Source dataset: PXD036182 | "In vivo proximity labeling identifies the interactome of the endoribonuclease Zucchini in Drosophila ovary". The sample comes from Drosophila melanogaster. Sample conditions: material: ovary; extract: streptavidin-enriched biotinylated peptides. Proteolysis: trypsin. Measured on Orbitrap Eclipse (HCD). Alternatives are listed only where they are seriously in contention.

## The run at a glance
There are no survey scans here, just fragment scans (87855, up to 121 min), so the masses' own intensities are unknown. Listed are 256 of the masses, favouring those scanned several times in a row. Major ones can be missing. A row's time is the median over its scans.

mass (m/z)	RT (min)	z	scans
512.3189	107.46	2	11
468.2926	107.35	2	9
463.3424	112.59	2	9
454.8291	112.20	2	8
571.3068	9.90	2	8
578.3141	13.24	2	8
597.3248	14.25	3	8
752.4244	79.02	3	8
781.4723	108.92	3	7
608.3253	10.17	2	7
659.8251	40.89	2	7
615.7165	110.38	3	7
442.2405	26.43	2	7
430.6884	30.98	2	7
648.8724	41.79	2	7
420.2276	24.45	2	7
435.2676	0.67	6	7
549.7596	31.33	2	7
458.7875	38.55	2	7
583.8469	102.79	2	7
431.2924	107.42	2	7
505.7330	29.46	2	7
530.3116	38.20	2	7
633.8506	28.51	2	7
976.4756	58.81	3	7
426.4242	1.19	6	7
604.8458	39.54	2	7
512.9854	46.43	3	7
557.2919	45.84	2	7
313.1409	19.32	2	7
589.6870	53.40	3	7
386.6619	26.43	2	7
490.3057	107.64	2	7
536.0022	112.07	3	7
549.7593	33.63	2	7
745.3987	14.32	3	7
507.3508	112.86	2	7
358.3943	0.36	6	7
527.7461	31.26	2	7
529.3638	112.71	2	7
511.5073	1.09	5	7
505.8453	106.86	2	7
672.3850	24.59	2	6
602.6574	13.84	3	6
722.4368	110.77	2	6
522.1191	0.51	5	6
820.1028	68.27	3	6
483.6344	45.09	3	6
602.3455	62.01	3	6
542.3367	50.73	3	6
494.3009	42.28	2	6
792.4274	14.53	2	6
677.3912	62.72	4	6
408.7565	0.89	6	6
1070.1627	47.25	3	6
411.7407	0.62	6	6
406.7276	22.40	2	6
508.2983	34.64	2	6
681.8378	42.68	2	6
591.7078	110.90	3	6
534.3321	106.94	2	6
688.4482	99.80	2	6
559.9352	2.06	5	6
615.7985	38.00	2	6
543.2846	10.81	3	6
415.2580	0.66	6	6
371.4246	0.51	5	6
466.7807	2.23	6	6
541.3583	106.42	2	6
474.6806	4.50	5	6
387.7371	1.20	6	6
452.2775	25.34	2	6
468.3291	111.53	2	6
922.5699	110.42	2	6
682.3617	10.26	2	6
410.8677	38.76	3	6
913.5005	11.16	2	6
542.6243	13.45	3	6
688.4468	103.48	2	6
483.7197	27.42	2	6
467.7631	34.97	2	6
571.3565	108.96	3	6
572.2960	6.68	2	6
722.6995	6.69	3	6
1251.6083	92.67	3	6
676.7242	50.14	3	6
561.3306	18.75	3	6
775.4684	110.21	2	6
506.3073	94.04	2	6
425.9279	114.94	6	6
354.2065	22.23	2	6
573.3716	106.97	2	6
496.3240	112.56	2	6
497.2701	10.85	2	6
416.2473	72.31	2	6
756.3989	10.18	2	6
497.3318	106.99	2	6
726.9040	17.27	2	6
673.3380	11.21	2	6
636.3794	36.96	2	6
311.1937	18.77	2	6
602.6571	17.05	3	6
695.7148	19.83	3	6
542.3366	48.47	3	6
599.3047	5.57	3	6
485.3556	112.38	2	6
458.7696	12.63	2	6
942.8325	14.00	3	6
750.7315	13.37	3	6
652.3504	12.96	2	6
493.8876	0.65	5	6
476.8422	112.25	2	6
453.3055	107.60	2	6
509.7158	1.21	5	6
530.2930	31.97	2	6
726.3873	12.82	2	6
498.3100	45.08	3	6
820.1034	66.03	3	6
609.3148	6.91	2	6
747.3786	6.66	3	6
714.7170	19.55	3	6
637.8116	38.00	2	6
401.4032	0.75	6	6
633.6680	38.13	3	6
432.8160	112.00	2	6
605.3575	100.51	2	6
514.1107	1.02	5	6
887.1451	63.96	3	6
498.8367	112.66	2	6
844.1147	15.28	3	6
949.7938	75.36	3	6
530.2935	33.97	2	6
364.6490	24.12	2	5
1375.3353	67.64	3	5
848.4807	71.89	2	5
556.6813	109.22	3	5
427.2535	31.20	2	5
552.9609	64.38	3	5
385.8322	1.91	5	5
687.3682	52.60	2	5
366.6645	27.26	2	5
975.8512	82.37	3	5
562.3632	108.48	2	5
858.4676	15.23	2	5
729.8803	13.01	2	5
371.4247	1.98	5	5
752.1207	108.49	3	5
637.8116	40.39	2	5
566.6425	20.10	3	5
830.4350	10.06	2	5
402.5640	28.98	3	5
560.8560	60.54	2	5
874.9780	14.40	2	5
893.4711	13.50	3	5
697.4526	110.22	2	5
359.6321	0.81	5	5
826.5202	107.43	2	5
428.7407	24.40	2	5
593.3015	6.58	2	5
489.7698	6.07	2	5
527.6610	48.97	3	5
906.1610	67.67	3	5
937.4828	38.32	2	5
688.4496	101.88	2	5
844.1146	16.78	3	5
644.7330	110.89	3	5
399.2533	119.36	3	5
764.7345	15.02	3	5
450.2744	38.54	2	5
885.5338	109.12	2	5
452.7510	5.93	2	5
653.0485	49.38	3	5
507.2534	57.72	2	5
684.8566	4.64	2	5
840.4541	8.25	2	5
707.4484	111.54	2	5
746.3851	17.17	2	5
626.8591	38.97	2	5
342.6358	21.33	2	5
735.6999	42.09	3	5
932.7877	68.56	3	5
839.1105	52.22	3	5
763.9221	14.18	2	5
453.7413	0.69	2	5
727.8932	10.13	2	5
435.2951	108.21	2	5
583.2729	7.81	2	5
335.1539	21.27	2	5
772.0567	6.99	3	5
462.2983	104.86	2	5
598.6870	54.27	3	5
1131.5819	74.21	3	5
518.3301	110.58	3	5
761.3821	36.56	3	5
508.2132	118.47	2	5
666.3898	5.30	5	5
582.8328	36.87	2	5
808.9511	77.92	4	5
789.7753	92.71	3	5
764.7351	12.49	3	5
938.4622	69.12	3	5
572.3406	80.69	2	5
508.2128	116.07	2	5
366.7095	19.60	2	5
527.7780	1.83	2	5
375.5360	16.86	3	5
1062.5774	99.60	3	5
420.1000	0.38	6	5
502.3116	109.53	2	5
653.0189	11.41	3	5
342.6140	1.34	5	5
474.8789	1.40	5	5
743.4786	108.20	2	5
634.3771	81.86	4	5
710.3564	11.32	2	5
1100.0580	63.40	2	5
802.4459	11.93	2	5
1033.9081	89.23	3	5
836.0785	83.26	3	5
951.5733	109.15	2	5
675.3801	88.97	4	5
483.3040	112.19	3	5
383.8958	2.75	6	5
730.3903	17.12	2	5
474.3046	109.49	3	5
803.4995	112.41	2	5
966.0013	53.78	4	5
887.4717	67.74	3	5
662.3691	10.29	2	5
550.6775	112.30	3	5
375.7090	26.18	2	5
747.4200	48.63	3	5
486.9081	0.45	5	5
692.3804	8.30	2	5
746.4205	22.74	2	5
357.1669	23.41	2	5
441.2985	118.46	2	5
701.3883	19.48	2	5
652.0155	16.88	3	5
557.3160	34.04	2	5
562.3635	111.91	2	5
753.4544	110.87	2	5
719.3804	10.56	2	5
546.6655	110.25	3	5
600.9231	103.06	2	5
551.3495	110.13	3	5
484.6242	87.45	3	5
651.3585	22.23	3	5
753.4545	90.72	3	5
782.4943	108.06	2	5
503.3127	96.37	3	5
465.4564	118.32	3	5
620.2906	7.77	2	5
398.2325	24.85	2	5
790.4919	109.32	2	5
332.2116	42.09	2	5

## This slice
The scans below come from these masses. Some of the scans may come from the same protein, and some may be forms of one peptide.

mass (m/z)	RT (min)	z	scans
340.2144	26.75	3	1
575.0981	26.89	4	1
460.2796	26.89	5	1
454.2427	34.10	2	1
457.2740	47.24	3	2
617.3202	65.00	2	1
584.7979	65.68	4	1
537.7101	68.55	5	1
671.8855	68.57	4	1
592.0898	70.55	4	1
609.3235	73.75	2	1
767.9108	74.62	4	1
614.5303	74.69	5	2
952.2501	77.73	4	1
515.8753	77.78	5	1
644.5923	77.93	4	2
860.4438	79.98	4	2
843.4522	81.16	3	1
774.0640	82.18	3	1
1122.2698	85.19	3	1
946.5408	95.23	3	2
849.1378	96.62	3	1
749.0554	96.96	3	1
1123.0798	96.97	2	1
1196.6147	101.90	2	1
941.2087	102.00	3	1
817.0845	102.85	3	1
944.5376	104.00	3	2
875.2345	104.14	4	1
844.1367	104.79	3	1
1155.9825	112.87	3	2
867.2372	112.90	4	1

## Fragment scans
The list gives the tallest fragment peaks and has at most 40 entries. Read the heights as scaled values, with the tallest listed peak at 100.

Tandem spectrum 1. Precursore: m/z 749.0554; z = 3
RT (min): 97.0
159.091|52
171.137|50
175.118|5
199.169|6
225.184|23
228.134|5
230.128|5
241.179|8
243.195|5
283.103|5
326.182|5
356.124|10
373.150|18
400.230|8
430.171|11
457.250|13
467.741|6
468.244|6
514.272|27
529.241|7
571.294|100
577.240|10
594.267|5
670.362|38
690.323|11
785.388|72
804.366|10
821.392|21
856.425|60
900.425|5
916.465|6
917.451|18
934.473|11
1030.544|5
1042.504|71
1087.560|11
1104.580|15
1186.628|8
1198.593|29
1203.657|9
Peak assignments: {"y1 +R": 175.118, "y4 +GPA": 400.230, "y5 +G": 457.250, "y6 +G": 514.272, "y7 +G": 571.294, "y8 +V": 670.362, "y9 +D": 785.388, "y10 +A": 856.425, "y11 +W": 1042.504, "y13 +GV": 1198.593, "y20 2+": 1030.544, "b5": 594.267, "b7 +IN": 821.392, "b8 +L": 934.473, "b10 +LG": 1104.580, "b11 +V": 1203.657, "y3-NH3": 326.182, "b3-NH3": 283.103, "b4-NH3": 430.171, "b5-NH3": 577.240, "b6-NH3": 690.323, "b7-NH3": 804.366, "b8-H2O": 916.465, "b8-NH3": 917.451, "b10-NH3": 1087.560, "b11-NH3": 1186.628, "int IN": 228.134, "int WAD": 373.150, "imm W": 159.091}
Rank 1: QGNFFINLLGVWADVGGGGPAR (firm, 99%)
From: DSec61alpha (Sec61alpha, Q8STG9)

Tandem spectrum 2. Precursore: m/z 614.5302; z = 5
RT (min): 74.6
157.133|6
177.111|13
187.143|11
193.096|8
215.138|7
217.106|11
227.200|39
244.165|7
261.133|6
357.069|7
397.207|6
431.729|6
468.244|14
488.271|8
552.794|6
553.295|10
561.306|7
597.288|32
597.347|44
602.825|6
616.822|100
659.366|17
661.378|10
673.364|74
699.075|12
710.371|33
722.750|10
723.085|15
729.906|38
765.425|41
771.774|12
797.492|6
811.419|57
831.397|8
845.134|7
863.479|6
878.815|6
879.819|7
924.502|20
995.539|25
Peak assignments: {"y2 +PK": 244.165, "y18 3+": 661.378, "y19 3+ +L": 699.075, "y20 3+ +A": 722.750, "y21 3+ +F": 771.774, "y23 3+ +GY": 845.134, "y24 3+ +T": 878.815, "y11-H2O 2+": 597.347, "y20 3+ iso1": 723.085}
Rank 1: VDGYTGYFALC[Carbamidomethyl]AAIKRAIKEGVDVINPK (good, 90%)
From: Queuosine 5'-phosphate N-glycosylase/hydrolase (Dmel\CG9752, Q9W2I2)
Another precursor seems to contribute: ARPSIEAHLEQILAITIEASYK, 4+, precursor 614.09. Ions: y3 397.207, y4 468.244, y5 597.288, y6 710.371, y7 811.419, y8 924.502, y9 995.539

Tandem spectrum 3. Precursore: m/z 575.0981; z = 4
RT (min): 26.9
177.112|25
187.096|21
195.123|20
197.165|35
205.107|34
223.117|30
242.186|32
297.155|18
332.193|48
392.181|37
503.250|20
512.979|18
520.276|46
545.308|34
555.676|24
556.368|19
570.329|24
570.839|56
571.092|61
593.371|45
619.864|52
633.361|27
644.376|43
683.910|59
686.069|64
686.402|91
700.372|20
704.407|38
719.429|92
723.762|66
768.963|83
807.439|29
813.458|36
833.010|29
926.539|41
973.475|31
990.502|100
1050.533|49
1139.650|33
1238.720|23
Peak assignments: {"y3 +GQK": 332.193, "y6 +RPD": 700.372, "y7 +I": 813.458, "y8 +L": 926.539, "y10 +NV": 1139.650, "y10 2+": 570.329, "y11 +V": 1238.720, "y11 2+": 619.864, "y12 2+ +K": 683.910, "y13 2+ +A": 719.429, "y14 2+ +V": 768.963, "y14 3+": 512.979, "y15 2+ +K": 833.010, "y15 3+": 555.676, "y16 3+ +I": 593.371, "y18 3+ +YD": 686.069, "y19 3+ +L": 723.762, "b2 +KL": 242.186, "b4 +YD": 520.276, "b5 +I": 633.361, "b4-NH3": 503.250, "p-NH3 4+": 570.839, "int LYD": 392.181, "p-NH3 4+ iso1": 571.092, "y18 3+ iso1": 686.402}
Rank 1: KLYDIKVAKVNVLIRPDGQK (firm, 99%)
From: IP17216p (RpL23a, A1A6X4)

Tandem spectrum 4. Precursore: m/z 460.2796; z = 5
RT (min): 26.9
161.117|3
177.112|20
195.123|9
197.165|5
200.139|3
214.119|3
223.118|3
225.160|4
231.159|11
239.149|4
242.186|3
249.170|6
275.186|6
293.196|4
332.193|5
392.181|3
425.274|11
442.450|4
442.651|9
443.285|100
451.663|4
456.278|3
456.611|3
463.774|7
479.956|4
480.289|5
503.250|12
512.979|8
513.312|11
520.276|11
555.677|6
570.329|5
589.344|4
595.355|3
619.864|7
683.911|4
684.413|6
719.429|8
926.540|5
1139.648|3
The same neutral mass as scan 3, in a different charge state and at about the same time. The peaks in common include scan 3's y8, y10, y10 2+, y11 2+, y12 2+, y13 2+, y14 3+ and y15 3+.
Peak assignments: {"y3 +GQK": 332.193, "y8": 926.540, "y8 2+": 463.774, "y9 2+ +V": 513.312, "y10 +N": 1139.648, "y10 2+": 570.329, "y11 2+ +V": 619.864, "y12 2+ +K": 683.911, "y12 3+": 456.278, "y13 2+ +A": 719.429, "y13 3+": 479.956, "y14 3+ +V": 512.979, "y15 3+ +K": 555.677, "b2 +KL": 242.186, "b4 +YD": 520.276, "b2-NH3": 225.160, "b4-NH3": 503.250, "int LYD": 392.181, "y12 3+ iso1": 456.611, "y13 3+ iso1": 480.289, "y12 2+ iso1": 684.413}
Rank 1: KLYDIKVAKVNVLIRPDGQK (firm, 99%)
From: IP17216p (RpL23a, A1A6X4)

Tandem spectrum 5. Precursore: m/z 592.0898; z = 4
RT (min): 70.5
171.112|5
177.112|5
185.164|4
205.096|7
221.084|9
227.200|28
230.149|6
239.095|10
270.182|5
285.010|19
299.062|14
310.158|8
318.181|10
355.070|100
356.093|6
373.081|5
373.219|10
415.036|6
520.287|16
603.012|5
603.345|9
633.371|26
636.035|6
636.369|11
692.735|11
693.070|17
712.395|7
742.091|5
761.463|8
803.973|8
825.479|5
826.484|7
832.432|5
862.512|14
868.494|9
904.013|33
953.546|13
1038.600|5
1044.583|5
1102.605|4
Peak assignments: {"y3 +PTR": 373.219, "y4 +F": 520.287, "y5 +L": 633.371, "y6 +K": 761.463, "y7 +T": 862.512, "y14 2+": 803.973, "y15 2+ +E": 868.494, "y16 2+ +A": 904.013, "y16 3+": 603.012, "y17 2+ +V": 953.546, "y17 3+": 636.035, "y19 2+ +GL": 1038.600, "y19 3+": 692.735, "int GLV": 270.182, "int FGL": 318.181, "y16 3+ iso1": 603.345, "y17 3+ iso1": 636.369, "y19 3+ iso1": 693.070}
Rank 1: AAFGLVAEGFRTAVITKLFPTR (good, 90%)
From: Succinate dehydrogenase [ubiquinone] flavoprotein subunit, mitochondrial (SdhA, Q94523)

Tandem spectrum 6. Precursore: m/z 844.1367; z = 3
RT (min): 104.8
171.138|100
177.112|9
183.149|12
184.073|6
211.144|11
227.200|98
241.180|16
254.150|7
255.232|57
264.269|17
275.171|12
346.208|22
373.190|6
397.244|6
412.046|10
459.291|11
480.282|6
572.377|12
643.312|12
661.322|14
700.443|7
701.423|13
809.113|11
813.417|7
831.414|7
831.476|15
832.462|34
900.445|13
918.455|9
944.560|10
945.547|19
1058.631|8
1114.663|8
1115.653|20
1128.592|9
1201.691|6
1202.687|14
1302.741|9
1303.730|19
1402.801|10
Peak assignments: {"y3 +GAK": 275.171, "y4 +A": 346.208, "y5 +L": 459.291, "y6 +L": 572.377, "y7 +Q[Deamidated]": 701.423, "y8 +M": 832.462, "y9 +I": 945.547, "y10 +L": 1058.631, "y11 +G": 1115.653, "y12 +S": 1202.687, "y13 +T": 1303.730, "y14 +V": 1402.801, "b6": 661.322, "b8 +GI": 831.414, "b9 +S": 918.455, "b11 +PI": 1128.592, "b3-H2O": 254.150, "b6-H2O": 643.312, "b8-H2O": 813.417, "b9-H2O": 900.445, "int SPIV": 397.244}
Rank 1: GTLM[Oxidation]ELGISPIVTSGLIMQ[Deamidated]LLAGAK (firm, 98%)
From: DSec61alpha (Sec61alpha, Q8STG9)

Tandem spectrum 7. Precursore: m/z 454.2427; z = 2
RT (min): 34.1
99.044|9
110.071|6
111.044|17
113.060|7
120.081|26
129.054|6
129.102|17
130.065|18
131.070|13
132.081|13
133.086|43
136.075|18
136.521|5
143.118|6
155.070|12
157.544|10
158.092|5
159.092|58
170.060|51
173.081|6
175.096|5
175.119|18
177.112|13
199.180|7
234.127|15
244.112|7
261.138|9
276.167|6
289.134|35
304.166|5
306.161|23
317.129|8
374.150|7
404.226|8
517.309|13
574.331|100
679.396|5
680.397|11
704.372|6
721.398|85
Peak assignments: {"y1 +R": 175.119, "y2 +T": 276.167, "y3 +Q": 404.226, "y4 +L": 517.309, "y5 +G": 574.331, "y6 +F": 721.398, "y1-NH3": 158.092, "y6-NH3": 704.372, "a2": 306.161, "imm F": 120.081, "imm W": 159.092}
Rank 1: WFGLQTR (firm, 99%)
From: Vibrator, isoform B (vib, A0A0B4KGG5)

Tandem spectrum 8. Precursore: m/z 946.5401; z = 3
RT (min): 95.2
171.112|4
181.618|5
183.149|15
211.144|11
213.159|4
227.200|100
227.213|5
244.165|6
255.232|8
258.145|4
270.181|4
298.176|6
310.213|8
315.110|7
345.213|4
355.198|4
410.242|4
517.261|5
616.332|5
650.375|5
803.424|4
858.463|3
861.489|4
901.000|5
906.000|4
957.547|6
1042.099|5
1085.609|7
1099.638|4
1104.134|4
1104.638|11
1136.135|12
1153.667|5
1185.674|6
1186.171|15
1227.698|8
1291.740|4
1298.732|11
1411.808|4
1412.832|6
Peak assignments: {"y2 +PK": 244.165, "y3 +T": 345.213, "y5 +GD": 517.261, "y6 +V": 616.332, "y8 +IE": 858.463, "y10 +KI": 1099.638, "y12 +GA": 1227.698, "y13 +A": 1298.732, "y14 +L": 1411.808, "y20 2+": 1042.099, "y21 2+ +S": 1085.609, "y22 2+ +T": 1136.135, "b2 +GI": 171.112, "b3 +S": 258.145, "b4 +P": 355.198, "y22-CH4SO 2+": 1104.134, "int ISP": 298.176, "int PIV": 310.213, "y22-CH4SO 2+ iso1": 1104.638}
Rank 1: GISPIVTSGLIM[Oxidation]QLLAGAKIIEVGDTPK (firm, 99%)
From: DSec61alpha (Sec61alpha, Q8STG9)

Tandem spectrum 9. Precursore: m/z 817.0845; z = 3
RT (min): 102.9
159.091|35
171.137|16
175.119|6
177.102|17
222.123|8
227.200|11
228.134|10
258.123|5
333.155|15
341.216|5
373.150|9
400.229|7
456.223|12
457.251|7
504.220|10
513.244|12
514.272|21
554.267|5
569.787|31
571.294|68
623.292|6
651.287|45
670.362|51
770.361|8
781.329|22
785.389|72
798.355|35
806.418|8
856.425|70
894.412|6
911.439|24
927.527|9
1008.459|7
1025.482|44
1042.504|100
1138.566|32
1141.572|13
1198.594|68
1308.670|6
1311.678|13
Peak assignments: {"y1 +R": 175.119, "y4 +GPA": 400.229, "y5 +G": 457.251, "y6 +G": 514.272, "y7 +G": 571.294, "y8 +V": 670.362, "y9 +D": 785.389, "y10 +A": 856.425, "y11 +W": 1042.504, "y12 +V": 1141.572, "y13 +G": 1198.594, "y14 +L": 1311.678, "b2 +[Carbamidomethyl]-FQ": 333.155, "b4 +GN": 504.220, "b5 +F": 651.287, "b6 +F": 798.355, "b7 +I": 911.439, "b8 +N": 1025.482, "b9 +L": 1138.566, "b11 +LG": 1308.670, "y7-NH3": 554.267, "y11-NH3 2+": 513.244, "b3-NH3": 373.150, "b6-NH3": 781.329, "b7-NH3": 894.412, "b8-NH3": 1008.459, "a1": 177.102, "a5": 623.292, "a6": 770.361, "int IN": 228.134, "int WA": 258.123, "int INL": 341.216, "imm W": 159.091}
Rank 1: [Carbamidomethyl]-FQGNFFINLLGVWADVGGGGPAR (tentative, 50%)
From: DSec61alpha (Sec61alpha, Q8STG9), if the peptide is right

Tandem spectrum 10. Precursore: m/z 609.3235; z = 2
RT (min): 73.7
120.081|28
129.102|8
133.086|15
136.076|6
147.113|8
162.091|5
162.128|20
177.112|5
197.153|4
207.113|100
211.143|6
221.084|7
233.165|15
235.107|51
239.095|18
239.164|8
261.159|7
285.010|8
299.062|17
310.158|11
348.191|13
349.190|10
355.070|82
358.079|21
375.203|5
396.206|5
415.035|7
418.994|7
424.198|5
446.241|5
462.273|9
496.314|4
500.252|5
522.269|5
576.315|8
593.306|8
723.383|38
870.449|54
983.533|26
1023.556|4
Peak assignments: {"y1 +K": 147.113, "y3 +AM": 349.190, "y4 +L": 462.273, "y5 +N": 576.315, "y6 +F": 723.383, "y7 +F": 870.449, "y8 +L": 983.533, "b2 +SF": 235.107, "b3 +L": 348.191, "y1-H2O": 129.102, "a2": 207.113, "int FL-CO": 233.165, "int FL": 261.159, "int FNL": 375.203, "int FNLA": 446.241, "int LFFN": 522.269, "imm F": 120.081}
Rank 1: SFLFFNLAMK (firm, 99%)
From: RE10805p (CG7627-RA, B3DN70)

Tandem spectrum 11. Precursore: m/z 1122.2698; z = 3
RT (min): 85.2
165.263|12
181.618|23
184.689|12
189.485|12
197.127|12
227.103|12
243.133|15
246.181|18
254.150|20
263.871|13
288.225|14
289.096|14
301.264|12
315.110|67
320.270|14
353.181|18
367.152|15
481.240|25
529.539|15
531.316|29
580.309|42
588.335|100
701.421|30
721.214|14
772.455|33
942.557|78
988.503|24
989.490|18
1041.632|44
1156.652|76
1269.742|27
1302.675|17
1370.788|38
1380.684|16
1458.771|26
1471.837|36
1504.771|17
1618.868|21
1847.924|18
Peak assignments: {"y2 +VK": 246.181, "y5 +GLD": 531.316, "y6 +G": 588.335, "y7 +I": 701.421, "y8 +A": 772.455, "y10 +GL": 942.557, "y11 +V": 1041.632, "y12 +D": 1156.652, "y13 +I": 1269.742, "y14 +T": 1370.788, "y15 +T": 1471.837, "b2 +EL": 243.133, "b9": 988.503, "b13": 1458.771, "b4-H2O": 353.181, "b5-H2O": 481.240, "b6-H2O": 580.309, "b17-NH3 2+": 989.490, "int C[Carbamidomethyl]Q": 289.096}
Rank 1: ELGAQVYQVTKQLC[Carbamidomethyl]QFTTIDVGLAIGGLDVK (good, 90%)
From: RNA helicase (Rs1, Q7JQN4)

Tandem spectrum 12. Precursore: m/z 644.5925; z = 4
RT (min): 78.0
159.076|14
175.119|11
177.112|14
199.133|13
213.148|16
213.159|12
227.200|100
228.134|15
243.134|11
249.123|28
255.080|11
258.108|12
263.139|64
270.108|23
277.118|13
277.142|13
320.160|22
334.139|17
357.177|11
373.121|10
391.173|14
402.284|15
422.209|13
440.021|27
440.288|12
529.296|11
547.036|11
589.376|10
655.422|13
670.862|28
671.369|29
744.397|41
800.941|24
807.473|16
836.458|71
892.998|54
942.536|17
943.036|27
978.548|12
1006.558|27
Peak assignments: {"y1 +R": 175.119, "y3 +KV": 402.284, "y11 2+": 670.862, "y12 2+ +F": 744.397, "y13 2+ +L": 800.941, "y14 2+ +A": 836.458, "y15 2+ +I": 892.998, "y16 2+ +V": 942.536, "y18 2+ +GA": 1006.558, "y18 3+": 671.369, "b2 +GT": 159.076, "b3-H2O": 270.108, "int GAV": 228.134, "int EGA": 258.108, "int FEG": 334.139, "int EGAV": 357.177, "y16 2+ iso1": 943.036}
Rank 1: GTEFEGAVIALFHLMATRNDKVR (good, 90%)
From: DSec61alpha (Sec61alpha, Q8STG9)

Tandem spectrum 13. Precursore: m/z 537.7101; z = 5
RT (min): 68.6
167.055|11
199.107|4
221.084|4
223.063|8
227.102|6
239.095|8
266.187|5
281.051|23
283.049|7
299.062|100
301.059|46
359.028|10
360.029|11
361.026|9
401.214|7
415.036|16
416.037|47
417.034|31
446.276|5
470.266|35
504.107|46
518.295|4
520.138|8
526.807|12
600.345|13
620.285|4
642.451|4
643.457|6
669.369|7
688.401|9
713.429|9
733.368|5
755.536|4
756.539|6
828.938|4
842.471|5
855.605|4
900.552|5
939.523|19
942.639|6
Peak assignments: {"y3 +PER": 401.214, "y5 +AK": 600.345, "y6 +I": 713.429, "y7 +E": 842.471, "y8 +P": 939.523, "y8 2+": 470.266, "y9 2+ +L": 526.807, "y14 2+": 828.938, "b4": 446.276, "b6 +LE": 688.401, "b8 +VI": 900.552, "y9-NH3 2+": 518.295}
Rank 1: GIKFLEVIKPFC[Carbamidomethyl]SILPEIAKPER (good, 90%)
From: DSec61alpha (Sec61alpha, Q8STG9)

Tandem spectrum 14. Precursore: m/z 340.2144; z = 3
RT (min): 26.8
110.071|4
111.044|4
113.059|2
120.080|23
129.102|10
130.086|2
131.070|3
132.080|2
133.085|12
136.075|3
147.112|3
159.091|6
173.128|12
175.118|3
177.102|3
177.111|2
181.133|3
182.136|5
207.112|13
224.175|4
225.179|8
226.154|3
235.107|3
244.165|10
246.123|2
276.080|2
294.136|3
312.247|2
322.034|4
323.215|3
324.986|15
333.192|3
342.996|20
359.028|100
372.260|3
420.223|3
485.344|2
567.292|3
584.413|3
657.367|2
Peak assignments: {"y1 +K": 147.112, "y2 +P": 244.165, "y3 +K": 372.260, "y4 +I": 485.344, "y5 +V": 584.413, "y1-H2O": 129.102, "y1-NH3": 130.086, "y2-H2O": 226.154, "a2": 173.128, "imm F": 120.080}
Rank 1: SLSFVIKPK (firm, 99%)
From: RE10805p (CG7627-RA, B3DN70)

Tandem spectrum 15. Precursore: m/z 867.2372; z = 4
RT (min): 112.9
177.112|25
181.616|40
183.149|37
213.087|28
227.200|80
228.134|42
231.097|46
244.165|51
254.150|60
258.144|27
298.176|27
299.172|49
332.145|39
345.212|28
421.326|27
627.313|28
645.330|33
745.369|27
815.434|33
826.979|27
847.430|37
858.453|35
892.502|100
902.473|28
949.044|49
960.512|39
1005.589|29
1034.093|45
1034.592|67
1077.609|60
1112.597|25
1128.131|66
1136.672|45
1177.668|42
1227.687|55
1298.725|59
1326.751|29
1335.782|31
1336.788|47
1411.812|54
Relative to scan 8, the neutral mass is about 628.32 Da heavier. Shared peaks include scan 8's y2, y3, y8, y12, y13 and y14.
Peak assignments: {"y2 +PK": 244.165, "y3 +T": 345.212, "y7": 745.369, "y8 +I": 858.453, "y12": 1227.687, "y13 +A": 1298.725, "y14 +L": 1411.812, "y16 2+ +QL": 826.979, "y17 2+ +M": 892.502, "y18 2+ +I": 949.044, "y19 2+ +L": 1005.589, "y20 2+ +G": 1034.093, "y21 2+ +S": 1077.609, "y22 2+ +T": 1128.131, "y23 2+ +V": 1177.668, "b6": 645.330, "b8 +GI": 815.434, "b11 +SPI": 1112.597, "b3-H2O": 254.150, "b6-H2O": 627.313, "int GIS": 258.144, "int ISP": 298.176, "y20 2+ iso1": 1034.592}
Rank 1: GTLMELGISPIVTSGLIMQLLAGAKIIEVGDTPK (firm, 99%)
From: DSec61alpha (Sec61alpha, Q8STG9)

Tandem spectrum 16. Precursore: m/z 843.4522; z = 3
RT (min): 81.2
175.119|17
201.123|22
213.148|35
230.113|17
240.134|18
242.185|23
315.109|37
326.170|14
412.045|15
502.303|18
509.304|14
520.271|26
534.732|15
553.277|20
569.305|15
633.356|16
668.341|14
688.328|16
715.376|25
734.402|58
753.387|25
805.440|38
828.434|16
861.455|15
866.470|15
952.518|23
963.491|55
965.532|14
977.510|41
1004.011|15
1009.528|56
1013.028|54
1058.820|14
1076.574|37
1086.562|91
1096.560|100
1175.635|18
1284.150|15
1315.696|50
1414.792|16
Peak assignments: {"y5": 520.271, "y6 +L": 633.356, "y7 +T": 734.402, "y8 +A": 805.440, "y10 +GF": 1009.528, "y11 +S": 1096.560, "b3 +[Gln->pyro-Glu]-QLT": 326.170, "b7": 688.328, "b9 +KF": 963.491, "b10 +L": 1076.574, "b11 +V": 1175.635, "y14-H2O 2+": 668.341, "b13-H2O": 1315.696, "int TV": 201.123}
Rank 1: [Gln->pyro-Glu]-QLTFSGAKFLVGTVSGFATLSQASK (firm, 99%)
From: Luciferin 4-monooxygenase (pdgy, Q9VXZ8)

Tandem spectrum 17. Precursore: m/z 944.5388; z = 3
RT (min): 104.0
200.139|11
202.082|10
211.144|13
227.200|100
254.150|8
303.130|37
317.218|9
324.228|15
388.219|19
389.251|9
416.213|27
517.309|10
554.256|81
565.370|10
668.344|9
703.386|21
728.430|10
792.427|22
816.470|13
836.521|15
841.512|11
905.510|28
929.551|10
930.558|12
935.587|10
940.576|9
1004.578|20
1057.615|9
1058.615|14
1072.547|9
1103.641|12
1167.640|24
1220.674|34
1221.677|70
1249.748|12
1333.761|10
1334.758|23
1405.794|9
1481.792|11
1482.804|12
Peak assignments: {"y3 +AVK": 317.218, "y7": 792.427, "y8 +I": 905.510, "y9 +V": 1004.578, "y10 +Y": 1167.640, "y13 +SNL": 1481.792, "b3 +TSN": 303.130, "b4 +I": 416.213, "y7-CH4SO": 728.430, "y8-CH4SO": 841.512, "y9-CH4SO": 940.576, "y10-CH4SO": 1103.641, "b13-NH3": 1333.761, "a4": 388.219, "int IPI": 324.228, "int PIILQ": 565.370, "y13 iso1": 1482.804}
Rank 1: TSNIPIILQSALVSNLYVISQM[Oxidation]LAVK (good, 90%)
From: DSec61alpha (Sec61alpha, Q8STG9)

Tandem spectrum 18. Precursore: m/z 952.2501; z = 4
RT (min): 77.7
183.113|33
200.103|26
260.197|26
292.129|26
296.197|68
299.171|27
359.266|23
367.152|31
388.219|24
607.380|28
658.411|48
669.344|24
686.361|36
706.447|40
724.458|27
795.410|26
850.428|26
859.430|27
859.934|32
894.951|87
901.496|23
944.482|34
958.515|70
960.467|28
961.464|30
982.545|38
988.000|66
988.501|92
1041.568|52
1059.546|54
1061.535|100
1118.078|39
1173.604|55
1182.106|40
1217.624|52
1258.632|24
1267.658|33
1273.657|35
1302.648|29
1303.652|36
Peak assignments: {"y2 +LK": 260.197, "y3 +V": 359.266, "y6 +GIE": 658.411, "y9 +GGE": 901.496, "y10 +G": 958.515, "y12 +NT": 1173.604, "y13 +E": 1302.648, "y17 2+": 859.430, "y18 2+ +A": 894.951, "y19 2+ +V": 944.482, "y20 2+ +S": 988.000, "y21 2+ +F": 1061.535, "y22 2+ +L": 1118.078, "y23 2+ +Q": 1182.106, "y24 2+ +A": 1217.624, "b7": 724.458, "b9 +EE": 982.545, "b11 +YQ": 1273.657, "y17-H2O 2+": 850.428, "y25-NH3 2+": 1258.632, "b2-H2O": 183.113, "b3-H2O": 296.197, "b6-H2O": 607.380, "b7-H2O": 706.447, "int AQ": 200.103, "int YQ": 292.129, "int QVA": 299.171, "int PLTVEE": 669.344, "y17 2+ iso1": 859.934, "y20 2+ iso1": 988.501, "y13 iso1": 1303.652}
Rank 1: VTLPLTVEEYQVAQLFSVAEASKENTGGGEGIEVLK (firm, 99%)
From: Vibrator, isoform B (vib, A0A0B4KGG5)

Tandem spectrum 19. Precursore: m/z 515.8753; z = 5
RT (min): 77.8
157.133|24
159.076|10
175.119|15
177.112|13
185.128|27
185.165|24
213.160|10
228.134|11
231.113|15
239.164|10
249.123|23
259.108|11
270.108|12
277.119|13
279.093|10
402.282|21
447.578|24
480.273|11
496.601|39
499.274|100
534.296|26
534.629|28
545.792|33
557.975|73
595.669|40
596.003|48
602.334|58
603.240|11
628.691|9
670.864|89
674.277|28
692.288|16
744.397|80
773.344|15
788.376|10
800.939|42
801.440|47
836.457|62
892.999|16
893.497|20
The same neutral mass as scan 12, at another charge and at about the same time. The peaks in common include that scan's b2, y1, y3, y11 2+, y12 2+, y13 2+, y14 2+ and y15 2+.
Peak assignments: {"y1 +R": 175.119, "y3 +KV": 402.282, "y8 2+": 480.273, "y9 2+ +M": 545.792, "y10 2+ +L": 602.334, "y11 2+ +H": 670.864, "y11 3+": 447.578, "y12 2+ +F": 744.397, "y12 3+": 496.601, "y13 2+ +L": 800.939, "y13 3+": 534.296, "y14 2+ +A": 836.457, "y14 3+": 557.975, "y15 2+ +I": 892.999, "y15 3+": 595.669, "y16 3+ +V": 628.691, "b2 +GT": 159.076, "b7": 692.288, "b3-H2O": 270.108, "b6-H2O": 603.240, "b7-H2O": 674.277, "b8-H2O": 773.344, "int IA-CO": 157.133, "int IA": 185.128, "int VI-CO": 185.165, "int VI": 213.160, "int GAV": 228.134, "int EF-CO": 249.123, "int EF-H2O": 259.108, "int EF": 277.119, "y13 3+ iso1": 534.629, "y15 3+ iso1": 596.003, "y13 2+ iso1": 801.440, "y15 2+ iso1": 893.497}
Rank 1: GTEFEGAVIALFHLMATRNDKVR (firm, 99%)
From: DSec61alpha (Sec61alpha, Q8STG9)

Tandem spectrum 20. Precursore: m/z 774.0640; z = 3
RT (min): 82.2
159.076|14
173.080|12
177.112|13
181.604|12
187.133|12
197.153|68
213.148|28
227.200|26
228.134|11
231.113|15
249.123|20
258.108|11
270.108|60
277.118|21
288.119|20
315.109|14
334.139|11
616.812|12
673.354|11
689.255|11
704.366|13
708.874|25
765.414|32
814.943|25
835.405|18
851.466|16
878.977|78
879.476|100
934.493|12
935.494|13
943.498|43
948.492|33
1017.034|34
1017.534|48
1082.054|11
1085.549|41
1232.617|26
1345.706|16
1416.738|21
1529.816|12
Relative to scan 19, this peptide measures about 255.17 Da lighter. Shared peaks include scan 19's b2. Moved by the same mass, divided by the ion's charge: that scan's y12 2+ to 616.812 (y10 2+ here), y13 2+ to 673.354 (y11 2+ here), y14 2+ to 708.874 (y12 2+ here), y15 2+ to 765.414 (y13 2+ here).
Peak assignments: {"y6": 704.366, "y7 +M": 835.405, "y8 +L": 948.492, "y9 +H": 1085.549, "y10 +F": 1232.617, "y10 2+": 616.812, "y11 +L": 1345.706, "y11 2+": 673.354, "y12 +A": 1416.738, "y12 2+": 708.874, "y13 +I": 1529.816, "y13 2+": 765.414, "y14 2+ +V": 814.943, "y16 2+ +GA": 878.977, "y17 2+ +E": 943.498, "y18 2+ +F": 1017.034, "b2 +GT": 159.076, "b3 +E": 288.119, "y17-H2O 2+": 934.493, "b3-H2O": 270.108, "int GAV": 228.134, "int EF-CO": 249.123, "int EGA": 258.108, "int EF": 277.118, "int FEG": 334.139, "y16 2+ iso1": 879.476, "y18 2+ iso1": 1017.534}
Rank 1: GTEFEGAVIALFHLMATRNDK (firm, 99%)
From: DSec61alpha (Sec61alpha, Q8STG9)

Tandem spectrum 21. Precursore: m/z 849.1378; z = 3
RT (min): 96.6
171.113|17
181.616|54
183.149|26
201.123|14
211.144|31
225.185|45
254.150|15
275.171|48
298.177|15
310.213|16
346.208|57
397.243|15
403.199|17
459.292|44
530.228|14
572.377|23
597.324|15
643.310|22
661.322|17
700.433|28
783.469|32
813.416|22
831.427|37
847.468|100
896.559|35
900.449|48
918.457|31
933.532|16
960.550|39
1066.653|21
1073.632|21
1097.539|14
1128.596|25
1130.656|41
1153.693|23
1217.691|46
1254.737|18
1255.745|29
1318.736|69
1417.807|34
Against scan 6, this peptide measures about 15.00 Da heavier. Recurring here: scan 6's b6, b8, b9, b11, y3, y4, y5 and y6. Shifted by that mass: that scan's y8 to 847.468, y9 to 960.550, y10 to 1073.632, y11 to 1130.656, y12 to 1217.691.
Peak assignments: {"y3 +GAK": 275.171, "y4 +A": 346.208, "y5 +L": 459.292, "y6 +L": 572.377, "y7 +Q": 700.433, "y8 +M[Oxidation]": 847.468, "y9 +I": 960.550, "y10 +L": 1073.632, "y11 +G": 1130.656, "y12 +S": 1217.691, "y13 +T": 1318.736, "y14 +V": 1417.807, "b6": 661.322, "b8 +GI": 831.427, "b9 +S": 918.457, "b11 +PI": 1128.596, "y2-NH3": 201.123, "y8-CH4SO": 783.469, "y9-CH4SO": 896.559, "y11-CH4SO": 1066.653, "y12-CH4SO": 1153.693, "y13-CH4SO": 1254.737, "b3-H2O": 254.150, "b5-H2O": 530.228, "b6-CH4SO": 597.324, "b6-H2O": 643.310, "b8-H2O": 813.416, "b9-H2O": 900.449, "int LG": 171.113, "int PI-CO": 183.149, "int PI": 211.144, "int ISP": 298.177, "int PIV": 310.213, "int SPIV": 397.243}
Rank 1: GTLM[Oxidation]ELGISPIVTSGLIM[Oxidation]QLLAGAK (firm, 99%)
From: DSec61alpha (Sec61alpha, Q8STG9)

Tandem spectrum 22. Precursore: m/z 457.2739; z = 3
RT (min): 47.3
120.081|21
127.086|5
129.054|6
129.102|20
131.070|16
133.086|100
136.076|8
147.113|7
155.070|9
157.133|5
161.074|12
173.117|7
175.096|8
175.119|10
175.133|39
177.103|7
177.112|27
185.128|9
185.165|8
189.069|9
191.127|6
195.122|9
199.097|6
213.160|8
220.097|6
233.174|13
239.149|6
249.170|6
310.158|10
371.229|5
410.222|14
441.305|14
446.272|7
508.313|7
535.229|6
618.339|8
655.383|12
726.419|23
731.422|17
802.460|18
Peak assignments: nothing assigned
Rank 1: unidentified

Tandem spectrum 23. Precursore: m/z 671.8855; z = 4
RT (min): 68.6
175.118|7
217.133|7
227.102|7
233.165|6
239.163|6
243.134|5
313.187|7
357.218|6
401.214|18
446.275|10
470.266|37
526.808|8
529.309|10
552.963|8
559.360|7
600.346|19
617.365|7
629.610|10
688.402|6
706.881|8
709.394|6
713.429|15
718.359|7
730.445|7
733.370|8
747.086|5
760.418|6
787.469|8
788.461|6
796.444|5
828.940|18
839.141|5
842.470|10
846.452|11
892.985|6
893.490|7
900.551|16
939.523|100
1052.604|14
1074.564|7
The same neutral mass as scan 13, in a different charge state and at about the same time. Shared peaks include scan 13's y3, y5, y6, y7, y8, y8 2+, y9 2+ and y14 2+.
Peak assignments: {"y1 +R": 175.118, "y3 +PE": 401.214, "y4 +K": 529.309, "y5 +A": 600.346, "y6 +I": 713.429, "y6 2+": 357.218, "y7 +E": 842.470, "y8 +P": 939.523, "y8 2+": 470.266, "y9 +L": 1052.604, "y9 2+": 526.808, "y12 2+ +C[Carbamidomethyl]SI": 706.881, "y14 2+ +PF": 828.940, "y14 3+": 552.963, "y15 2+ +K": 892.985, "y18 3+ +EVI": 709.394, "y19 3+ +L": 747.086, "b4": 446.275, "b5 +L": 559.360, "b6 +E": 688.402, "b7 +V": 787.469, "b8 +I": 900.551, "b13 2+": 760.418, "int PE": 227.102, "int LE": 243.134, "int PFC[Carbamidomethyl]SIL": 718.359, "y15 2+ iso1": 893.490}
Rank 1: GIKFLEVIKPFC[Carbamidomethyl]SILPEIAKPER (firm, 99%)
From: DSec61alpha (Sec61alpha, Q8STG9)

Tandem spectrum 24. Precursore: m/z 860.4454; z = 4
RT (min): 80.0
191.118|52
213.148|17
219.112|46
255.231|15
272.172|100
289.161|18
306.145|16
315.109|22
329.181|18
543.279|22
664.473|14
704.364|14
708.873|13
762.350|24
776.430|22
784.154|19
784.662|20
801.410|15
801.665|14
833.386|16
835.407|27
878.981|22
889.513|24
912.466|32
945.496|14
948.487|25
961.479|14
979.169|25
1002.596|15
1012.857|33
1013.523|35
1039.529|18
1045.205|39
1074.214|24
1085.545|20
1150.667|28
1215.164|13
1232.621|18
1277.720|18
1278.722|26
Compared with scan 20, this peptide measures about 1118.58 Da heavier. Shared peaks include scan 20's y7, y8, y9, y10, y12 2+ and y16 2+.
Peak assignments: {"y7": 835.407, "y8 +L": 948.487, "y9 +H": 1085.545, "y9 2+": 543.279, "y10 +F": 1232.621, "y12 2+ +AL": 708.873, "y16 2+": 878.981, "y26 3+": 945.496, "y27 3+ +T": 979.169, "y28 3+ +T": 1012.857, "y29 3+ +P": 1045.205, "y29 4+": 784.154, "y30 3+ +S": 1074.214, "b2 +AF": 219.112, "b3 +S": 306.145, "b7": 704.364, "b26 3+": 912.466, "b16-NH3 2+": 833.386, "a2": 191.118}
Rank 1: AFSPTTVTTGRGTEFEGAVIALFHLMATRNDK (good, 90%)
From: DSec61alpha (Sec61alpha, Q8STG9)
Another precursor seems to contribute: LTNIQFLILYIDPR, 2+, precursor 860.00. Ions: y2 272.172, b3 329.181, y6 776.430, y7 889.513, y8 1002.596, y10 1277.720

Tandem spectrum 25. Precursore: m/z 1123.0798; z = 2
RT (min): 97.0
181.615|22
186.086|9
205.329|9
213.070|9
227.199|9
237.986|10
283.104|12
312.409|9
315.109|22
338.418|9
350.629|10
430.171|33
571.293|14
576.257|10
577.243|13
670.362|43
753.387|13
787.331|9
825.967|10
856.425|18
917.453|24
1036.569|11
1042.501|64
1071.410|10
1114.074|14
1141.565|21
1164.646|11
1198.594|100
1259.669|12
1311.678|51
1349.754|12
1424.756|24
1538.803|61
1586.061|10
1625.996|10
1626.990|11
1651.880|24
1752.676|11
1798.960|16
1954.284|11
The same neutral mass as scan 1, at another charge and at about the same time. Shared peaks include that scan's y7, y8, y10, y11 and y13.
Peak assignments: {"y7": 571.293, "y8 +V": 670.362, "y10 +AD": 856.425, "y11 +W": 1042.501, "y12 +V": 1141.565, "y13 +G": 1198.594, "y14 +L": 1311.678, "y15 +L": 1424.756, "y16 +N": 1538.803, "y17 +I": 1651.880, "y18 +F": 1798.960, "b2 +QG": 186.086, "b3-NH3": 283.104, "b4-NH3": 430.171, "b5-H2O": 576.257, "b5-NH3": 577.243, "b8-NH3": 917.453, "p-H2O 2+": 1114.074}
Rank 1: QGNFFINLLGVWADVGGGGPAR (firm, 99%)
From: DSec61alpha (Sec61alpha, Q8STG9)

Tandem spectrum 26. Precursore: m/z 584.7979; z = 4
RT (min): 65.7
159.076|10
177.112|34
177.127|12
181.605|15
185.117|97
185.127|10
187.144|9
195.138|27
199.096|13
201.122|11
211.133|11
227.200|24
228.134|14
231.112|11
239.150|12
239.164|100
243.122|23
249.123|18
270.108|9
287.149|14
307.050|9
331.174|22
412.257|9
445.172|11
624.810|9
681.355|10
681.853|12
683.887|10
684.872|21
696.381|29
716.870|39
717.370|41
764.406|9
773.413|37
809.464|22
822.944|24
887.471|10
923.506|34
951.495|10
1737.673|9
Compared with scan 20, this peptide measures about 15.99 Da heavier. Recurring here: that scan's b2. Shifted by that mass, divided by the ion's charge: that scan's y10 2+ to 624.810, y11 2+ to 681.355, y12 2+ to 716.870, y13 2+ to 773.413, y14 2+ to 822.944.
Peak assignments: {"y10 2+": 624.810, "y11 2+ +L": 681.355, "y12 2+ +A": 716.870, "y13 2+ +I": 773.413, "y14 2+ +V": 822.944, "y17 2+ +EGA": 951.495, "b2 +GT": 159.076, "y12-CH4SO 2+": 684.872, "y13-H2O 2+": 764.406, "b3-H2O": 270.108, "y11 2+ iso1": 681.853, "y12 2+ iso1": 717.370}
Rank 1: GTEFEGAVIALFHLM[Oxidation]ATRNDK (good, 90%)
From: DSec61alpha (Sec61alpha, Q8STG9)

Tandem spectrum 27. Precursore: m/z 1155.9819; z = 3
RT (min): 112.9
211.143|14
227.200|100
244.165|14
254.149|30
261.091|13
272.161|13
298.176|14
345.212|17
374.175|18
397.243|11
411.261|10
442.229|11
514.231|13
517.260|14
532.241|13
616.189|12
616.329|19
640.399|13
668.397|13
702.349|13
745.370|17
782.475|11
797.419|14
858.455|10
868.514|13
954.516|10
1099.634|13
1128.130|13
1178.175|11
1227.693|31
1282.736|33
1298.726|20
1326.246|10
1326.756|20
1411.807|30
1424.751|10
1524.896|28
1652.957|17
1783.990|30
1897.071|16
Same neutral mass as scan 15, at another charge and at about the same time. Shared peaks include that scan's y2, y3, y7, y8, y12, y13, y14 and y22 2+.
Peak assignments: {"y2 +PK": 244.165, "y3 +T": 345.212, "y5 +GD": 517.260, "y6 +V": 616.329, "y7 +E": 745.370, "y8 +I": 858.455, "y10 +KI": 1099.634, "y12 +GA": 1227.693, "y13 +A": 1298.726, "y14 +L": 1411.807, "y15 +L": 1524.896, "y16 +Q": 1652.957, "y17 +M": 1783.990, "y18 +I": 1897.071, "y22 2+": 1128.130, "y25 2+ +PIV": 1282.736, "y26 2+ +S": 1326.246, "b3 +GTL": 272.161, "b5 +ME": 532.241, "b7 +LG": 702.349, "y4-H2O": 442.229, "y9-NH3": 954.516, "b3-H2O": 254.149, "b5-H2O": 514.231, "b8-H2O": 797.419, "int PI": 211.143, "int ME": 261.091, "int ISP": 298.176, "int LME": 374.175, "int SPIV": 397.243, "int ISPI": 411.261, "y26 2+ iso1": 1326.756}
Rank 1: GTLMELGISPIVTSGLIMQLLAGAKIIEVGDTPK (firm, 99%)
From: DSec61alpha (Sec61alpha, Q8STG9)

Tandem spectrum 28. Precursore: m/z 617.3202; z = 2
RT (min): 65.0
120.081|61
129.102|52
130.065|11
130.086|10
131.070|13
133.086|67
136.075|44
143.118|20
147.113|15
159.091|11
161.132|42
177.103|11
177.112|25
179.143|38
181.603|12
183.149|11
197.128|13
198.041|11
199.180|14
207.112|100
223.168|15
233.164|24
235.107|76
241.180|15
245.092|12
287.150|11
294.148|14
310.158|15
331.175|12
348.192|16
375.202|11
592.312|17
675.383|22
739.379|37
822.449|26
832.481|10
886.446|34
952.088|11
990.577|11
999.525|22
Compared with scan 10, the neutral mass is about 15.99 Da heavier. Recurring here: scan 10's b2, b3 and y1. Moved by the same mass: scan 10's y5 to 592.312, y6 to 739.379, y7 to 886.446, y8 to 999.525.
Peak assignments: {"y1 +K": 147.113, "y2 +M[Oxidation]": 294.148, "y5 +NLA": 592.312, "y6 +F": 739.379, "y7 +F": 886.446, "y8 +L": 999.525, "b2 +SF": 235.107, "b3 +L": 348.192, "y1-H2O": 129.102, "y1-NH3": 130.086, "y6-CH4SO": 675.383, "y7-CH4SO": 822.449, "a2": 207.112, "int FNL": 375.202, "imm F": 120.081}
Rank 1: SFLFFNLAM[Oxidation]K (firm, 99%)
From: RE10805p (CG7627-RA, B3DN70)

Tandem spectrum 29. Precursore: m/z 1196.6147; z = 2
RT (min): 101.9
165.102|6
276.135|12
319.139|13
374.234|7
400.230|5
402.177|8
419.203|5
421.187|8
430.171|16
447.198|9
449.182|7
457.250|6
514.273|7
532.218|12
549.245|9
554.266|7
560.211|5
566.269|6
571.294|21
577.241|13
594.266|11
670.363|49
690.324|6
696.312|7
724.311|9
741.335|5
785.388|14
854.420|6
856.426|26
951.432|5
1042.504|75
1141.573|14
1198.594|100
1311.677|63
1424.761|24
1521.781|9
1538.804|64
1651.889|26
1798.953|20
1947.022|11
Against scan 25, this peptide measures about 147.07 Da heavier. Shared peaks include scan 25's y11, y12, y13, y14, y15, y16, y17 and y18.
Peak assignments: {"y4": 400.230, "y5 +G": 457.250, "y6 +G": 514.273, "y7 +G": 571.294, "y8 +V": 670.363, "y9 +D": 785.388, "y10 +A": 856.426, "y11 +W": 1042.504, "y12 +V": 1141.573, "y13 +G": 1198.594, "y14 +L": 1311.677, "y15 +L": 1424.761, "y16 +N": 1538.804, "y17 +I": 1651.889, "y18 +F": 1798.953, "b2 +FQ": 276.135, "b4 +GN": 447.198, "b5 +F": 594.266, "b6 +F": 741.335, "b7 +I": 854.420, "y7-NH3": 554.266, "y16-NH3": 1521.781, "b4-NH3": 430.171, "b5-NH3": 577.241, "b6-NH3": 724.311, "b8-NH3": 951.432, "a4": 419.203, "a5": 566.269, "int GNF": 319.139}
Rank 1: FQGNFFINLLGVWADVGGGGPAR (firm, 99%)
From: DSec61alpha (Sec61alpha, Q8STG9)

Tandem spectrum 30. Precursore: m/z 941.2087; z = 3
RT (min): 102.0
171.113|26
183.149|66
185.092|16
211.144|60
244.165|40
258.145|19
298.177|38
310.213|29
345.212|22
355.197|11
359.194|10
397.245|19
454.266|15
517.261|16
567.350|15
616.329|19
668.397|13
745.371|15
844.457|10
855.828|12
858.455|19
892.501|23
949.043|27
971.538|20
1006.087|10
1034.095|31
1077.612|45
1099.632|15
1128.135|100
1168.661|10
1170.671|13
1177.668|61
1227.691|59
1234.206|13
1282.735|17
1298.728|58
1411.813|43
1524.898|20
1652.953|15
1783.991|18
Compared with scan 8, this peptide measures about 15.99 Da lighter. The peaks in common include scan 8's y3, y5, y6, y8, y10, y12, y13 and y14. Moved by the same mass, divided by the ion's charge: scan 8's y20 2+ to 1034.095, y21 2+ to 1077.612, y22 2+ to 1128.135.
Peak assignments: {"y2 +PK": 244.165, "y3 +T": 345.212, "y5 +GD": 517.261, "y6 +V": 616.329, "y7 +E": 745.371, "y8 +I": 858.455, "y9 +I": 971.538, "y10 +K": 1099.632, "y11 +A": 1170.671, "y12 +G": 1227.691, "y13 +A": 1298.728, "y14 +L": 1411.813, "y15 +L": 1524.898, "y16 +Q": 1652.953, "y17 +M": 1783.991, "y17 2+": 892.501, "y18 2+ +I": 949.043, "y20 2+ +GL": 1034.095, "y21 2+ +S": 1077.612, "y22 2+ +T": 1128.135, "y23 2+ +V": 1177.668, "y24 2+ +I": 1234.206, "y25 2+ +P": 1282.735, "b2 +GI": 171.113, "b3 +S": 258.145, "b4 +P": 355.197, "b6 +IV": 567.350, "b7 +T": 668.397, "y23-H2O 2+": 1168.661, "int PI-CO": 183.149, "int SP": 185.092, "int PI": 211.144, "int ISP": 298.177, "int PIV": 310.213, "int TSGL": 359.194, "int SPIV": 397.245}
Rank 1: GISPIVTSGLIMQLLAGAKIIEVGDTPK (firm, 99%)
From: DSec61alpha (Sec61alpha, Q8STG9)

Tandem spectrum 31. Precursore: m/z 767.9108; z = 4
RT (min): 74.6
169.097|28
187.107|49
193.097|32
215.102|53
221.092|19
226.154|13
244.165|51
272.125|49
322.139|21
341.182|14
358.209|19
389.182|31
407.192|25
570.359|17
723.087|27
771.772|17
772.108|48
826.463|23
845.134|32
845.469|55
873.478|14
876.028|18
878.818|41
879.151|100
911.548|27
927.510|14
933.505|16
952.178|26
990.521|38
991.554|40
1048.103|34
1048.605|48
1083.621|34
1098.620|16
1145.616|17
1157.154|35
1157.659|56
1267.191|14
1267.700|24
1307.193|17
Same neutral mass as scan 2, in a different charge state and at about the same time. The peaks in common include scan 2's y2, y21 3+, y23 3+ and y24 3+.
Peak assignments: {"y2 +PK": 244.165, "y3 +N": 358.209, "y5 +VI": 570.359, "y10": 1098.620, "y16 2+": 876.028, "y17 2+ +A": 911.548, "y18 2+ +C[Carbamidomethyl]": 991.554, "y19 2+ +L": 1048.103, "y20 2+ +A": 1083.621, "y21 2+ +F": 1157.154, "y21 3+": 771.772, "y23 2+ +GY": 1267.191, "y23 3+": 845.134, "y24 3+ +T": 878.818, "y26 3+ +GY": 952.178, "y27 3+ +D": 990.521, "b2 +VD": 215.102, "b3 +G": 272.125, "y2-H2O": 226.154, "y3-NH3": 341.182, "a2": 187.107, "int GY-CO": 193.097, "int GY": 221.092, "int GYT": 322.139, "y23 3+ iso1": 845.469, "y24 3+ iso1": 879.151, "y19 2+ iso1": 1048.605, "y21 2+ iso1": 1157.659, "y23 2+ iso1": 1267.700}
Rank 1: VDGYTGYFALC[Carbamidomethyl]AAIKRAIKEGVDVINPK (firm, 99%)
From: Queuosine 5'-phosphate N-glycosylase/hydrolase (Dmel\CG9752, Q9W2I2)

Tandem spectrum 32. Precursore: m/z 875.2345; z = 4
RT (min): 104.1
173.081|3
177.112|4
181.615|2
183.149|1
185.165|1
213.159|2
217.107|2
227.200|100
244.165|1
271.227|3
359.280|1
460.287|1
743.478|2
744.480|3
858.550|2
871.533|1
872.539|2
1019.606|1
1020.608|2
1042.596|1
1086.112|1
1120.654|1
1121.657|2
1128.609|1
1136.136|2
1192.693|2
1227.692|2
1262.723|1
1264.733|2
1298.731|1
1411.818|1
Against scan 27, the neutral mass is about 31.99 Da heavier. Recurring here: scan 27's y2, y12, y13 and y14.
Peak assignments: {"y2 +PK": 244.165, "y12": 1227.692, "y13 +A": 1298.731, "y14 +L": 1411.818, "y22 2+": 1136.136, "b11": 1128.609}
Rank 1: GTLM[Oxidation]ELGISPIVTSGLIM[Oxidation]QLLAGAKIIEVGDTPK (tentative, 60%)
From: DSec61alpha (Sec61alpha, Q8STG9), if the peptide is right

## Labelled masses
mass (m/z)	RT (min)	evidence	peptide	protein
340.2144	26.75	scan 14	SLSFVIKPK	RE10805p (B3DN70)
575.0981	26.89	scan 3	KLYDIKVAKVNVLIRPDGQK	RpL23a
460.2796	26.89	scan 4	KLYDIKVAKVNVLIRPDGQK	RpL23a
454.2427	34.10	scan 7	WFGLQTR	vib
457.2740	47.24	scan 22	no label	-
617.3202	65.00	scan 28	SFLFFNLAM[Oxidation]K	RE10805p (B3DN70)
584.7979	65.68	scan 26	GTEFEGAVIALFHLM[Oxidation]ATRNDK	Sec61alpha
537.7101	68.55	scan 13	GIKFLEVIKPFC[Carbamidomethyl]SILPEIAKPER	Sec61alpha
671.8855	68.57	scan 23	GIKFLEVIKPFC[Carbamidomethyl]SILPEIAKPER	Sec61alpha
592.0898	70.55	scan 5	AAFGLVAEGFRTAVITKLFPTR	SdhA
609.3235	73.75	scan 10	SFLFFNLAMK	RE10805p (B3DN70)
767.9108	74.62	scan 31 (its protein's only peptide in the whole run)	VDGYTGYFALC[Carbamidomethyl]AAIKRAIKEGVDVINPK	Queuosine 5'-phosphate N-glycosylase/hydrolase (Q9W2I2) (rests on one peptide)
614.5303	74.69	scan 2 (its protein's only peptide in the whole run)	VDGYTGYFALC[Carbamidomethyl]AAIKRAIKEGVDVINPK	Queuosine 5'-phosphate N-glycosylase/hydrolase (Q9W2I2) (rests on one peptide)
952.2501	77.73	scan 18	VTLPLTVEEYQVAQLFSVAEASKENTGGGEGIEVLK	vib
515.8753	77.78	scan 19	GTEFEGAVIALFHLMATRNDKVR	Sec61alpha
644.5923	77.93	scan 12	GTEFEGAVIALFHLMATRNDKVR	Sec61alpha
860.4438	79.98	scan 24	AFSPTTVTTGRGTEFEGAVIALFHLMATRNDK	Sec61alpha
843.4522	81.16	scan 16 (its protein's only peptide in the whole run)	[Gln->pyro-Glu]-QLTFSGAKFLVGTVSGFATLSQASK	pdgy (rests on one peptide)
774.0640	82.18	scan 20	GTEFEGAVIALFHLMATRNDK	Sec61alpha
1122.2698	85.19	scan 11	ELGAQVYQVTKQLC[Carbamidomethyl]QFTTIDVGLAIGGLDVK	Rs1
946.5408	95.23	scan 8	GISPIVTSGLIM[Oxidation]QLLAGAKIIEVGDTPK	Sec61alpha
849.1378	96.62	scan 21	GTLM[Oxidation]ELGISPIVTSGLIM[Oxidation]QLLAGAK	Sec61alpha
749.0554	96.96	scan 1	QGNFFINLLGVWADVGGGGPAR	Sec61alpha
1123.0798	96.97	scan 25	QGNFFINLLGVWADVGGGGPAR	Sec61alpha
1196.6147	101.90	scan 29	FQGNFFINLLGVWADVGGGGPAR	Sec61alpha
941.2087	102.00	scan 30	GISPIVTSGLIMQLLAGAKIIEVGDTPK	Sec61alpha
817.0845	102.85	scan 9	[Carbamidomethyl]-FQGNFFINLLGVWADVGGGGPAR (only a guess)	Sec61alpha, if the peptide is right
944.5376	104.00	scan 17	TSNIPIILQSALVSNLYVISQM[Oxidation]LAVK	Sec61alpha
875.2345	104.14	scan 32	GTLM[Oxidation]ELGISPIVTSGLIM[Oxidation]QLLAGAKIIEVGDTPK (uncertain)	Sec61alpha, if the peptide is right
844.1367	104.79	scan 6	GTLM[Oxidation]ELGISPIVTSGLIMQ[Deamidated]LLAGAK	Sec61alpha
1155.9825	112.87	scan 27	GTLMELGISPIVTSGLIMQLLAGAKIIEVGDTPK	Sec61alpha
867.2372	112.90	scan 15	GTLMELGISPIVTSGLIMQLLAGAKIIEVGDTPK	Sec61alpha

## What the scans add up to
- Scans 1, 6, 8, 12, 13, 15, 17, 19, 20, 21, 23, 24, 25, 26, 27, 29 and 30: 10 peptides of DSec61alpha (Sec61alpha, Q8STG9). These scans cover residues 2-24, 74-107, 195-228 and 286-334 of its 476 residues. Scans 9 and 32 may belong here too.
- Scans 7 and 18: 2 peptides of Vibrator, isoform B (vib, A0A0B4KGG5). These scans cover residues 8-43 and 204-210 of its 273 residues.
- Scans 10, 14 and 28: 2 peptides of RE10805p (CG7627-RA, B3DN70). These scans cover residues 832-841 and 1112-1120 of its 1355 residues.